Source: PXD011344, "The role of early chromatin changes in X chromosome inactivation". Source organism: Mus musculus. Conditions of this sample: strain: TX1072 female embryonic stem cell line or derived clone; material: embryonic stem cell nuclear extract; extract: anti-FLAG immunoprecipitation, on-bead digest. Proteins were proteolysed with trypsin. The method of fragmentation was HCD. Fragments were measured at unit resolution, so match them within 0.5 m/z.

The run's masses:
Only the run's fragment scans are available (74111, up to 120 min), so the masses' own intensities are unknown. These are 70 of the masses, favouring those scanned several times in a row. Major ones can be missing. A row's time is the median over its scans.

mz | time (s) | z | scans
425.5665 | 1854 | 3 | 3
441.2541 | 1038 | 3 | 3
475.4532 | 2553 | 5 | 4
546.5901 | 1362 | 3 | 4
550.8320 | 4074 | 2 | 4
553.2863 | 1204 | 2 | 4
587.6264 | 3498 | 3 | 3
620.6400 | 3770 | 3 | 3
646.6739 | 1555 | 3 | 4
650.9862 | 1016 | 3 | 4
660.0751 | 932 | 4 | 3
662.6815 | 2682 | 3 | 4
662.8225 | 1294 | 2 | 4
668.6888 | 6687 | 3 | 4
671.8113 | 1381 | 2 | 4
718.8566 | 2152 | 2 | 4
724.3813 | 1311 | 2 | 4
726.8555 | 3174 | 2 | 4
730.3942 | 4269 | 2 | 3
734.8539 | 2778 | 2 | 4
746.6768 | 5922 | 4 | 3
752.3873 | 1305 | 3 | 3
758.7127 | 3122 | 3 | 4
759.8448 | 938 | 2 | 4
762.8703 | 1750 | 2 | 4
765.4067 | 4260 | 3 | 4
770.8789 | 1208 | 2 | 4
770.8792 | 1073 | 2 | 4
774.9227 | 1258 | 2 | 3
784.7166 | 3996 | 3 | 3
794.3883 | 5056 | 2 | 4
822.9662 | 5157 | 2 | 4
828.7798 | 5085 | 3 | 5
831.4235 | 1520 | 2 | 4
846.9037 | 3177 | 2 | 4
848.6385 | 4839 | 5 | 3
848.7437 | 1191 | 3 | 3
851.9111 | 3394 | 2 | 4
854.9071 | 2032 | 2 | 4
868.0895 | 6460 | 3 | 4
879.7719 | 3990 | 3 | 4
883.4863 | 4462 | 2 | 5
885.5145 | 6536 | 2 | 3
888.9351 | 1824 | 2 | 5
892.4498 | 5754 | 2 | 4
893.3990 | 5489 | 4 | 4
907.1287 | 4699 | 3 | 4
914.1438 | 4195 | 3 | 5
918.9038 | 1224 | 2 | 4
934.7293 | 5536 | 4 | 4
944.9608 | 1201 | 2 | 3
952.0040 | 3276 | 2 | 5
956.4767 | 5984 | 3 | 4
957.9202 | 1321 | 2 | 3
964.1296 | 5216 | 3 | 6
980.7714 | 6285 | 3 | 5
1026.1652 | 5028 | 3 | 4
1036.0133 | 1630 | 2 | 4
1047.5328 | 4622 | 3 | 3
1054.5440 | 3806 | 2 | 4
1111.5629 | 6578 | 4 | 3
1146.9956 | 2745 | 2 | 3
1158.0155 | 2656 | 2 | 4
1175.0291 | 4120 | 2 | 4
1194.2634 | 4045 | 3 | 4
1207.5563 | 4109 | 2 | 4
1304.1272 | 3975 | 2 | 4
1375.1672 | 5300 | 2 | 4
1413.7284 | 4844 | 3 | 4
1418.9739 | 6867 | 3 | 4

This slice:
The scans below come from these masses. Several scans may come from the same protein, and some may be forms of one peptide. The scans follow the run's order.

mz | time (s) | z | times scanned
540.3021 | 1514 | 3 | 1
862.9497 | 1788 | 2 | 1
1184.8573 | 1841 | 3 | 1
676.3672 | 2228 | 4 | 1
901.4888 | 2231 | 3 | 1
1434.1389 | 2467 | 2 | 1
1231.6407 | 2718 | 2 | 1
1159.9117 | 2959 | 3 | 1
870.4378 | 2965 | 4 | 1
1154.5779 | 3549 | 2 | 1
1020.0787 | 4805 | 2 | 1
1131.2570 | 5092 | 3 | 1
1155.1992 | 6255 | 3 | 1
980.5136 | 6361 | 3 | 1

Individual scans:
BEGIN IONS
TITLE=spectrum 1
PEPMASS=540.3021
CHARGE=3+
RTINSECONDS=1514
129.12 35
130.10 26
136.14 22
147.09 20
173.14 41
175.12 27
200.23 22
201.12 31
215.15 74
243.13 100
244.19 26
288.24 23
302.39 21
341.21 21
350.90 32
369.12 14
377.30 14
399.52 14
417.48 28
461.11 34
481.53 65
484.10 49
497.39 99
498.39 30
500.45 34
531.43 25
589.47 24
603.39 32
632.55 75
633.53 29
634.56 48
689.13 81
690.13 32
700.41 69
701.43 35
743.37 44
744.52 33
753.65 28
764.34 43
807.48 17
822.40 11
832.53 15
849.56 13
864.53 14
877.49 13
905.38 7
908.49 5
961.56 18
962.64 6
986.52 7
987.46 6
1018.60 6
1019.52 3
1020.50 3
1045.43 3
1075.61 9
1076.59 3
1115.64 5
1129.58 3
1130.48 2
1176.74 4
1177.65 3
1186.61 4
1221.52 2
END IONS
Best hit: IELSTGGPGPNVPPRK (confidence 99%)
Ions assigned: 147.09: y1, 497.39: y4, 807.48: y7, 864.53: y8, 961.56: y9, 481.53: y9(2+), 1018.60: y10, 1075.61: y11, 1176.74: y12, 632.55: y13(2+), 689.13: y14(2+), 753.65: y15(2+), 243.13: b2, 129.12: y1-H2O, 369.12: b8-H2O(2+), 215.15: a2, 498.39: y4 13C, 962.64: y9 13C, 1019.52: y10 13C, 1076.59: y11 13C, 1177.65: y12 13C

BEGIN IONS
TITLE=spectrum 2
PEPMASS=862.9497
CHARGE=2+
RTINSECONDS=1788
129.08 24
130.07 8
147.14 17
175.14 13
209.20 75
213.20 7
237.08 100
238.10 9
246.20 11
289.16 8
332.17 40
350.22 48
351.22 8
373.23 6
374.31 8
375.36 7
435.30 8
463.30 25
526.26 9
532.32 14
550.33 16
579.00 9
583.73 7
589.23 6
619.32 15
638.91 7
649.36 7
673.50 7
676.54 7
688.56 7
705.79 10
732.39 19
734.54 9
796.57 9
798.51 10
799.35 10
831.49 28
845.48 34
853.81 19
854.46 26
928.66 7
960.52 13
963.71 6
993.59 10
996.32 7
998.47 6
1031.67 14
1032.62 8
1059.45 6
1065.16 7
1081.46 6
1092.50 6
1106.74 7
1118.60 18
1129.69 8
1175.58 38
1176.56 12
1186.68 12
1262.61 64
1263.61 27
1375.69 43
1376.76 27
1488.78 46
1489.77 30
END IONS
Best hit: HVILSGSAEVISNEGGR (confidence 99%)
Ions assigned: 175.14: y1, 289.16: y3, 619.32: y6, 732.39: y7, 831.49: y8, 960.52: y9, 1031.67: y10, 1118.60: y11, 1175.58: y12, 1262.61: y13, 1375.69: y14, 688.56: y14(2+), 1488.78: y15, 237.08: b2, 350.22: b3, 463.30: b4, 550.33: b5, 993.59: b10, 1106.74: b11, 332.17: b3-H2O, 589.23: b6-H2O, 676.54: b7-H2O, 209.20: a2, 435.30: a4, 532.32: b5-H2O or y5, 853.81: prec-H2O(2+), 351.22: b3 13C, 1032.62: y10 13C, 1176.56: y12 13C, 1263.61: y13 13C, 1376.76: y14 13C, 1489.77: y15 13C

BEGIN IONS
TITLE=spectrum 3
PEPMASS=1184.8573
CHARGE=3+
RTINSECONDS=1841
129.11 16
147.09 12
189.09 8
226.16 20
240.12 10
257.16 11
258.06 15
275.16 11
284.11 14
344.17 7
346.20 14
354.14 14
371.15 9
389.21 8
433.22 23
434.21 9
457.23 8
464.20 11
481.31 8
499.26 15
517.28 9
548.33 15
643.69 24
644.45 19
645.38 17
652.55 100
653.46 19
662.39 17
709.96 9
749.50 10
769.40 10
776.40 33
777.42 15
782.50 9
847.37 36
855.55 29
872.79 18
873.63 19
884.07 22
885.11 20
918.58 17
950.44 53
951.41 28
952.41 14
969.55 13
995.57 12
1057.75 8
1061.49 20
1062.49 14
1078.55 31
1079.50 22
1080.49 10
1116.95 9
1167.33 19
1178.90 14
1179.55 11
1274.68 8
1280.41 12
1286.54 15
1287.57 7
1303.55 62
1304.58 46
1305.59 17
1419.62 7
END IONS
Best hit: TSLSQKPLNNNSEGDAEGFGSDPQQCANNDSAQK selected as M+1 (confidence 40%); TSLSQKPLNNNSEGDAEGFGSDPQQ[Deamidated]CANNDSAQK (confidence 20%); TSLSQKPLNNNSEGDAEGFGSDPQ[Deamidated]QCANNDSAQK (confidence 20%)
Ions assigned, taking the likeliest candidate: 147.09: y1, 275.16: y2, 346.20: y3, 433.22: y4, 548.33: y5, 662.39: y6, 776.40: y7, 847.37: y8, 950.44: y9, 1078.55: y10, 1303.55: y12, 652.55: y12(2+), 709.96: y13(2+), 884.07: y17(2+), 189.09: b2, 389.21: b4, 517.28: b5, 855.55: b8, 969.55: b9, 995.57: b19(2+), 129.11: y1-H2O, 257.16: y2-H2O, 1286.54: y12-NH3, 284.11: b3-H2O, 499.26: b5-H2O, 1179.55: b11-H2O, 1178.90: prec-H2O(3+), 434.21: y4 13C, 777.42: y7 13C, 951.41: y9 13C, 1079.50: y10 13C, 1287.57: y12-NH3 13C, 1304.58: y12 13C

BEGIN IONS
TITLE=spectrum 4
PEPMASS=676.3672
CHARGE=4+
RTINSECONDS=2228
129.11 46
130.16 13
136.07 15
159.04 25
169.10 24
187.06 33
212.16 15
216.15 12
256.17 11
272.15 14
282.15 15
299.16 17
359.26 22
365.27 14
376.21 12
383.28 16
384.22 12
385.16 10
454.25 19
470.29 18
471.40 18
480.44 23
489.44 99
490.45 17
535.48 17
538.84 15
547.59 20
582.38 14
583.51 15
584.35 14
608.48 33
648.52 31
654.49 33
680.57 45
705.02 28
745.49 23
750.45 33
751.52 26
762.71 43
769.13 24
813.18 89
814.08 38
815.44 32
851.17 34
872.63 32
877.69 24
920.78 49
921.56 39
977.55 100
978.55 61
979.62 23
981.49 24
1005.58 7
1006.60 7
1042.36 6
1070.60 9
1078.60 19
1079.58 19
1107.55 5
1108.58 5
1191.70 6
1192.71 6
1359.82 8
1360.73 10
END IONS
Best hit: IKGSSSTPNSPVTSPALTPGQINAHLK (confidence 90%)
Ions assigned: 582.38: y5, 977.55: y9, 489.44: y9(2+), 1078.60: y10, 1191.70: y11, 1359.82: y13, 680.57: y13(2+), 454.25: y13(3+), 872.63: y17(2+), 299.16: b3, 480.44: b10(2+), 813.18: b17(2+), 129.11: y1-H2O, 1107.55: y22-NH3(2+), 282.15: b3-NH3, 978.55: y9 13C

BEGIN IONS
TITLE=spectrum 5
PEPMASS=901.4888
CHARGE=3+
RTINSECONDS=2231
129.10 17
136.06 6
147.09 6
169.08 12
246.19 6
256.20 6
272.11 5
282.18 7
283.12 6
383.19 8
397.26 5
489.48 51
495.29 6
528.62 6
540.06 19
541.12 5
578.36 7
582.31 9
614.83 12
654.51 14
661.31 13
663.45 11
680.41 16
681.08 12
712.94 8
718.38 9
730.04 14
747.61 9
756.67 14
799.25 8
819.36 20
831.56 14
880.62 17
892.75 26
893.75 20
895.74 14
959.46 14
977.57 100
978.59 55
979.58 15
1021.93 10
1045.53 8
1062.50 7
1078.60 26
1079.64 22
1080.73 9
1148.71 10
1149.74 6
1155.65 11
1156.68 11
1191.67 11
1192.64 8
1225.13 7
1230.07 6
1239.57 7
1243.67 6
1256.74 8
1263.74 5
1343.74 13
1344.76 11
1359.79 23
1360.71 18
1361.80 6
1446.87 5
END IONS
Same neutral mass as scan 4, in a different charge state and at about the same time. The peaks in common include scan 4's y5, y9, y9(2+), y10, y11, y13 and y13(2+).
Best hit: IKGSSSTPNSPVTSPALTPGQINAHLK (confidence 99%)
Ions assigned: 147.09: y1, 397.26: y3, 582.31: y5, 880.62: y8, 977.57: y9, 489.48: y9(2+), 1078.60: y10, 540.06: y10(2+), 1191.67: y11, 1359.79: y13, 680.41: y13(2+), 1446.87: y14, 1021.93: y20(2+), 661.31: b7, 959.46: b10, 1155.65: b12, 578.36: b12(2+), 1256.74: b13, 1343.74: b14, 756.67: b16(2+), 129.10: y1-H2O, 282.18: b3-NH3, 1239.57: b13-NH3, 663.45: b14-H2O(2+), 747.61: b16-H2O(2+), 895.74: prec-H2O(3+), 978.59: y9 13C, 1079.64: y10 13C, 1192.64: y11 13C, 1344.76: b14 13C, 1360.71: y13 13C

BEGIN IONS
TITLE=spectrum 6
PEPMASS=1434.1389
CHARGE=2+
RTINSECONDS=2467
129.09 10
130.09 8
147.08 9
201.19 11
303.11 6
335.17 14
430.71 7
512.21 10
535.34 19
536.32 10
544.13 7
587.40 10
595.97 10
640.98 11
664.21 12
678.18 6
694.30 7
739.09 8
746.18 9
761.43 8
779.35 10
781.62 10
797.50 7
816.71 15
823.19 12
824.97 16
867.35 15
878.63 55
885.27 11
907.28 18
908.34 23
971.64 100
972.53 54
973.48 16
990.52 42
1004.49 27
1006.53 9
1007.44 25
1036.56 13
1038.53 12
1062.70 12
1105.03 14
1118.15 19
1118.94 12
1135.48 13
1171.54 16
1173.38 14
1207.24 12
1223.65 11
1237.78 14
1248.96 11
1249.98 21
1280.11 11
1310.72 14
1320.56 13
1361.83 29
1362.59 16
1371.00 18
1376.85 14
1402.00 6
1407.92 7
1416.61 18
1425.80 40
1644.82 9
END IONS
Best hit: DIAETESNFESPPGNNEEKDESLTSK (confidence 99%)
Ions assigned: 147.08: y1, 335.17: y3, 535.34: y5, 664.21: y6, 779.35: y7, 907.28: y8, 1036.56: y9, 1644.82: y15, 823.19: y15(2+), 1004.49: y18(2+), 1105.03: y20(2+), 1376.85: y25(2+), 746.18: b7, 1007.44: b9, 1223.65: b11, 1320.56: b12, 129.09: y1-H2O, 761.43: y7-H2O, 512.21: b5-H2O, 990.52: b9-NH3, 201.19: a2

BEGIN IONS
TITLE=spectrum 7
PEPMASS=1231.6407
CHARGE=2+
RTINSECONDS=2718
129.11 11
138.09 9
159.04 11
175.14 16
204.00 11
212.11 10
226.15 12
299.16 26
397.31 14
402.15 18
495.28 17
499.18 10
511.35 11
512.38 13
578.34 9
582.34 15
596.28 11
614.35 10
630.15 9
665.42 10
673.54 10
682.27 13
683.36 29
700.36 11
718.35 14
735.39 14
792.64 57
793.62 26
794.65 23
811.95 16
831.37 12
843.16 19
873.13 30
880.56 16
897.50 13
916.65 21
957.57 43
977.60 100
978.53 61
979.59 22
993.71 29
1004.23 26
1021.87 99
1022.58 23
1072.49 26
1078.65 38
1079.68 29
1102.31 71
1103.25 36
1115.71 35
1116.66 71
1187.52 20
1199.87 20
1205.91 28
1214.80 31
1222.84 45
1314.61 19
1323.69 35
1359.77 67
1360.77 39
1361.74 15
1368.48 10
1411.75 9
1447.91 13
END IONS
Best hit: GSSSTPNSPVTSPALTPGQINAHLK selected as M+1 (confidence 90%)
Ions assigned: 397.31: y3, 582.34: y5, 880.56: y8, 977.60: y9, 1078.65: y10, 1359.77: y13, 1021.87: y20(2+), 1115.71: y22(2+), 718.35: b8, 129.11: y1-H2O, 402.15: b5-H2O, 499.18: b6-H2O, 614.35: b7-NH3, 700.36: b8-H2O, 897.50: b10-NH3, 204.00: a3, 978.53: y9 13C, 1079.68: y10 13C, 1360.77: y13 13C

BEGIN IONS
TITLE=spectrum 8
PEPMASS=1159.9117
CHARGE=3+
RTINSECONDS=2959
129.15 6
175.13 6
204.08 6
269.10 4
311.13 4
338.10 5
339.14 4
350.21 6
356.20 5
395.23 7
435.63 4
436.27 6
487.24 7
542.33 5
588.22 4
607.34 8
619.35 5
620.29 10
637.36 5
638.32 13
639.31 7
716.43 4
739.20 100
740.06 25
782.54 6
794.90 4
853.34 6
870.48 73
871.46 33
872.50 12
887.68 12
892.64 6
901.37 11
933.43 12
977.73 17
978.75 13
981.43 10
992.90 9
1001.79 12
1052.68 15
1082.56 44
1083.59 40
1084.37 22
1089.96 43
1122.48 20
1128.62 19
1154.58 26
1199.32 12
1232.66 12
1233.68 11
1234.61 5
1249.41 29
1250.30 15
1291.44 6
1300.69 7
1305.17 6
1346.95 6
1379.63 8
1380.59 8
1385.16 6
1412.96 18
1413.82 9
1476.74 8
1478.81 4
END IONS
Best hit: NGPSPTTPQTPGPQKESPLSPPTVPDPGGATPGSAR (confidence 90%)
Ions assigned: 175.13: y1, 487.24: y5, 588.22: y6, 716.43: y8, 870.48: y10, 1082.56: y12, 1379.63: y15, 1476.74: y16, 739.20: y16(2+), 782.54: y17(2+), 887.68: y19(2+), 1249.41: y26(2+), 269.10: b3, 356.20: b4, 981.43: b10, 1232.66: b13, 901.37: b18(2+), 1001.79: b20(2+), 338.10: b4-H2O, 637.36: b7-H2O, 638.32: b7-NH3, 892.64: b18-H2O(2+), 992.90: b20-H2O(2+) or b20-NH3(2+), 1089.96: b22-H2O(2+) or b22-NH3(2+), 639.31: b7-NH3 13C, 871.46: y10 13C, 1233.68: b13 13C, 1380.59: y15 13C

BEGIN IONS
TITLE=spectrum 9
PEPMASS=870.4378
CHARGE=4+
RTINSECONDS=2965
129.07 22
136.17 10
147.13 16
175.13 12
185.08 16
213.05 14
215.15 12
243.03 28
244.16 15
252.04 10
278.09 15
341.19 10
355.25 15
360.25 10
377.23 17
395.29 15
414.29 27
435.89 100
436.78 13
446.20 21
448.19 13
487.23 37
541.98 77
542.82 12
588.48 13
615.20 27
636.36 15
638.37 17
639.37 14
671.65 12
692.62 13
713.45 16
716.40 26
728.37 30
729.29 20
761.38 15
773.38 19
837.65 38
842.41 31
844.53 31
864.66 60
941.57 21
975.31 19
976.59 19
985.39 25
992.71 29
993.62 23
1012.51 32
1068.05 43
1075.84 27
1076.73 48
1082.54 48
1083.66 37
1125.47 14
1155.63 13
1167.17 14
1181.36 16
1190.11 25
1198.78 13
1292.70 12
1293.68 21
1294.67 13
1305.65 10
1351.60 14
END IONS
Best hit: NGPSPTTPQTPGPQKESPLSPPTVPDPGGATPGSAR selected as M+1 (confidence 65%); N[Deamidated]GPSPTTPQTPGPQKESPLSPPTVPDPGGATPGSAR (confidence 25%)
The 1 Da shift has two readings: isotope or deamidation.
Ions assigned, taking the likeliest candidate: 175.13: y1, 487.23: y5, 588.48: y6, 716.40: y8, 773.38: y9, 435.89: y10(2+), 985.39: y11, 1082.54: y12, 541.98: y12(2+), 1181.36: y13, 1198.78: b24(2+), 252.04: b3-NH3, 638.37: b7-NH3, 992.71: b20-H2O(2+), 1083.66: y12 13C

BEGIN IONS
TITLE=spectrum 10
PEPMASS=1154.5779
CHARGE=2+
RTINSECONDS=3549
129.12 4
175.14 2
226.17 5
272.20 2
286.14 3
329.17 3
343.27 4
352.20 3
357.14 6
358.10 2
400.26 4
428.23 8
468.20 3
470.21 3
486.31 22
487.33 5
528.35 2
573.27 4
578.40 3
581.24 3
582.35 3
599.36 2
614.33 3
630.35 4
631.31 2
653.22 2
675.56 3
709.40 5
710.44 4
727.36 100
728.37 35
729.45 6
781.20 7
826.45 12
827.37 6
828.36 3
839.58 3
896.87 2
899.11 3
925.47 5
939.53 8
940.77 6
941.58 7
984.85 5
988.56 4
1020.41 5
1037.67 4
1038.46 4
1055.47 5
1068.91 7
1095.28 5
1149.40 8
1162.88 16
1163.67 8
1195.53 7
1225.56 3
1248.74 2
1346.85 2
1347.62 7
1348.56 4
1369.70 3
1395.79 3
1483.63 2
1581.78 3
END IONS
Best hit: APGMAPQMEQQSLLVPGSPGGQK (confidence 99%)
Ions assigned: 486.31: y5, 573.27: y6, 630.35: y7, 727.36: y8, 826.45: y9, 939.53: y10, 1395.79: y14, 226.17: b3, 357.14: b4, 428.23: b5, 653.22: b7, 1369.70: b13, 1581.78: b15, 129.12: y1-H2O, 468.20: y5-H2O, 709.40: y8-H2O, 329.17: a4, 400.26: a5, 487.33: y5 13C, 728.37: y8 13C, 827.37: y9 13C

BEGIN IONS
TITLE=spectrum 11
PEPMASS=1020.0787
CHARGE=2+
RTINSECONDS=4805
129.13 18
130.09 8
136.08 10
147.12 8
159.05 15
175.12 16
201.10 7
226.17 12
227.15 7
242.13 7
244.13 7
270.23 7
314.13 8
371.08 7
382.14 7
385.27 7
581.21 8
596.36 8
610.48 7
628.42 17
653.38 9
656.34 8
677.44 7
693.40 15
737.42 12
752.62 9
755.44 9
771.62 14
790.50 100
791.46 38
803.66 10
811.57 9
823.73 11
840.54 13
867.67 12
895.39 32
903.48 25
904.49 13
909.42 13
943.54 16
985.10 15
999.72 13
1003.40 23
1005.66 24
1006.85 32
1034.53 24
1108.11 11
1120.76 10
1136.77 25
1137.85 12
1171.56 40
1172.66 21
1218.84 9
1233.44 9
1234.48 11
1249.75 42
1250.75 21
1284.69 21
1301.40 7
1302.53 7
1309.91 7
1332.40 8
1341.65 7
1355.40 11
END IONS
Best hit: LVGLDGTVIHMLPPPPVQR (confidence 99%)
Ions assigned: 175.12: y1, 596.36: y5, 693.40: y6, 790.50: y7, 903.48: y8, 1034.53: y9, 1171.56: y10, 1284.69: y11, 771.62: y14(2+), 270.23: b3, 656.34: b7, 755.44: b8, 1005.66: b10, 1136.77: b11, 1249.75: b12, 385.27: y3-NH3, 737.42: b8-H2O, 242.13: a3, 628.42: a7, 840.54: a9, 791.46: y7 13C, 904.49: y8 13C, 1137.85: b11 13C, 1172.66: y10 13C, 1250.75: b12 13C

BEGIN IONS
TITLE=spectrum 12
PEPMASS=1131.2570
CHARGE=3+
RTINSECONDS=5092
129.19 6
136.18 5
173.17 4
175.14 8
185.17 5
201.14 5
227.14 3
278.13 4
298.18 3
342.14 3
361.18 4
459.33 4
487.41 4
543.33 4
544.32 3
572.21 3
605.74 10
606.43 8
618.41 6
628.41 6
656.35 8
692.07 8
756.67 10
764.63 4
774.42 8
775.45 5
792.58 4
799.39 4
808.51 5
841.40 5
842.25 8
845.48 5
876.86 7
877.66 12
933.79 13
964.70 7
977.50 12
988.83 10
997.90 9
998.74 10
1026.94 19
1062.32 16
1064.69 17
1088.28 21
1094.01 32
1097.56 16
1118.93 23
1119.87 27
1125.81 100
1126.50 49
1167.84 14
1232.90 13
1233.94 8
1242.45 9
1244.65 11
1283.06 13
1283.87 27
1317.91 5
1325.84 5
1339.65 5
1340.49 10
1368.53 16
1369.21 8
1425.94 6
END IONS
Best hit: ISNNNNGLTEVLKEIAGLEATPPVRGNETNAR (confidence 99%)
Ions assigned: 175.14: y1, 459.33: y8(2+), 605.74: y11(2+), 656.35: y12(2+), 692.07: y13(2+), 756.67: y14(2+), 841.40: y16(2+), 876.86: y17(2+), 933.79: y18(2+), 997.90: y19(2+), 1062.32: y20(2+), 1118.93: y21(2+), 1232.90: y23(2+), 1283.06: y24(2+), 1339.65: y25(2+), 1368.53: y26(2+), 1026.94: y29(3+), 1064.69: y30(3+), 1094.01: y31(3+), 201.14: b2, 543.33: b5, 342.14: y3-H2O, 572.21: y5-H2O, 298.18: b3-NH3, 173.17: a2, 799.39: a8

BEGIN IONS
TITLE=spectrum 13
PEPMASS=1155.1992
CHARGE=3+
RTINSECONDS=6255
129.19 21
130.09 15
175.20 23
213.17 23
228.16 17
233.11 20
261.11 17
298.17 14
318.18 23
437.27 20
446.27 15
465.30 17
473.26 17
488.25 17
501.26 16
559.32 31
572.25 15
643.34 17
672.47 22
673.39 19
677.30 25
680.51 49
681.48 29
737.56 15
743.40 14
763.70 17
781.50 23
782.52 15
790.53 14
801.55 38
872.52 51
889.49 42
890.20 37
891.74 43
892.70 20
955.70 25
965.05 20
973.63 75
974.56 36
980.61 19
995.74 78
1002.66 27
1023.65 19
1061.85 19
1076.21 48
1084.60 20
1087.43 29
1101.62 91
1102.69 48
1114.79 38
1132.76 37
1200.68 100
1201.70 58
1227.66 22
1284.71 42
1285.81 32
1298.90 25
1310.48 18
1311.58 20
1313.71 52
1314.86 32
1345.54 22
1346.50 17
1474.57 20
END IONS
Best hit: SQGPRDTDDDEEEPDPYGFIVQTAEIAEIAR (confidence 99%)
Ions assigned: 175.20: y1, 488.25: y4, 559.32: y5, 672.47: y6, 801.55: y7, 872.52: y8, 973.63: y9, 1101.62: y10, 1200.68: y11, 1313.71: y12, 889.49: y16(2+), 995.74: y18(2+), 1087.43: b10, 1345.54: b12, 1474.57: b13, 1002.66: b18(2+), 1076.21: b19(2+), 1132.76: b20(2+), 228.16: y2-H2O, 1084.60: y10-NH3, 965.05: b17-H2O(2+), 974.56: y9 13C, 1102.69: y10 13C, 1201.70: y11 13C, 1314.86: y12 13C, 1346.50: b12 13C

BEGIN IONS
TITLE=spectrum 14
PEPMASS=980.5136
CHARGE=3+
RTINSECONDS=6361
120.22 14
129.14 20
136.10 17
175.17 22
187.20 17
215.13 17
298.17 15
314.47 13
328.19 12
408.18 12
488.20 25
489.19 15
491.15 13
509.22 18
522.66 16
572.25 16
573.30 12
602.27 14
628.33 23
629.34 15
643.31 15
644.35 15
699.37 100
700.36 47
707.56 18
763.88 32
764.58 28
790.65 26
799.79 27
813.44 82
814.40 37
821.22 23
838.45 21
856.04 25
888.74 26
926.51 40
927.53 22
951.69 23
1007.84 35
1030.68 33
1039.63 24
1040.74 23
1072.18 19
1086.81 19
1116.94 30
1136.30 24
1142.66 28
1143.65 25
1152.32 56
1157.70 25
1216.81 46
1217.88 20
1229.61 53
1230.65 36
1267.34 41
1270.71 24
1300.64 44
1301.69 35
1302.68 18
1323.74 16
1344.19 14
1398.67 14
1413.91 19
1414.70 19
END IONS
Best hit: IPLRSPYSWGLQQLASCLLNPNPSER (confidence 99%)
Ions assigned: 175.17: y1, 488.20: y4, 602.27: y5, 699.37: y6, 813.44: y7, 926.51: y8, 1039.63: y9, 1142.66: y10, 1229.61: y11, 1300.64: y12, 707.56: y13(2+), 1413.91: y25(2+), 1157.70: b10, 1270.71: b11, 1398.67: b12, 763.88: b13(2+), 856.04: b15(2+), 1007.84: b18(2+), 136.10: imm Y, 700.36: y6 13C, 814.40: y7 13C, 927.53: y8 13C, 1143.65: y10 13C, 1301.69: y12 13C

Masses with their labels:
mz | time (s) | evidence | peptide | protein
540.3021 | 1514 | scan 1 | IELSTGGPGPNVPPRK | Peak1
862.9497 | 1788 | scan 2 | HVILSGSAEVISNEGGR | Peak1
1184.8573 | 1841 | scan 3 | TSLSQKPLNNNSEGDAEGFGSDPQQCANNDSAQK selected as M+1 (modification uncertain) | Peak1
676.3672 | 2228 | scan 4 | IKGSSSTPNSPVTSPALTPGQINAHLK | Peak1
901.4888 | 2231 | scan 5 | IKGSSSTPNSPVTSPALTPGQINAHLK | Peak1
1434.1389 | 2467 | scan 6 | DIAETESNFESPPGNNEEKDESLTSK | Peak1
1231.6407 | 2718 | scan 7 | GSSSTPNSPVTSPALTPGQINAHLK selected as M+1 | Peak1
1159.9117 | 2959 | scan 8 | NGPSPTTPQTPGPQKESPLSPPTVPDPGGATPGSAR | Cep170b
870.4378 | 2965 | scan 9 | NGPSPTTPQTPGPQKESPLSPPTVPDPGGATPGSAR selected as M+1 (uncertain) | Cep170b
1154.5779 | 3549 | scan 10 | APGMAPQMEQQSLLVPGSPGGQK | Cep170b
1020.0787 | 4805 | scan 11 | LVGLDGTVIHMLPPPPVQR | Peak1
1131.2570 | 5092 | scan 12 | ISNNNNGLTEVLKEIAGLEATPPVRGNETNAR | Peak1
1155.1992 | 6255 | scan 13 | SQGPRDTDDDEEEPDPYGFIVQTAEIAEIAR | Cep170b
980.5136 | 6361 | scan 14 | IPLRSPYSWGLQQLASCLLNPNPSER | Peak1

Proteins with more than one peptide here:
- Scans 1, 2, 3, 4, 5, 6, 7, 11, 12 and 14: 9 peptides of Inactive tyrosine-protein kinase PEAK1 (Peak1, Q69Z38). These scans cover residues 109-174, 209-225, 380-405, 495-521, 545-560, 951-969 and 1617-1642 of its 1735 residues.
- Scans 8, 9, 10 and 13: 3 peptides of Centrosomal protein of 170 kDa protein B (Cep170b, Q80U49). These scans cover residues 636-658, 962-997 and 1283-1313 of its 1574 residues.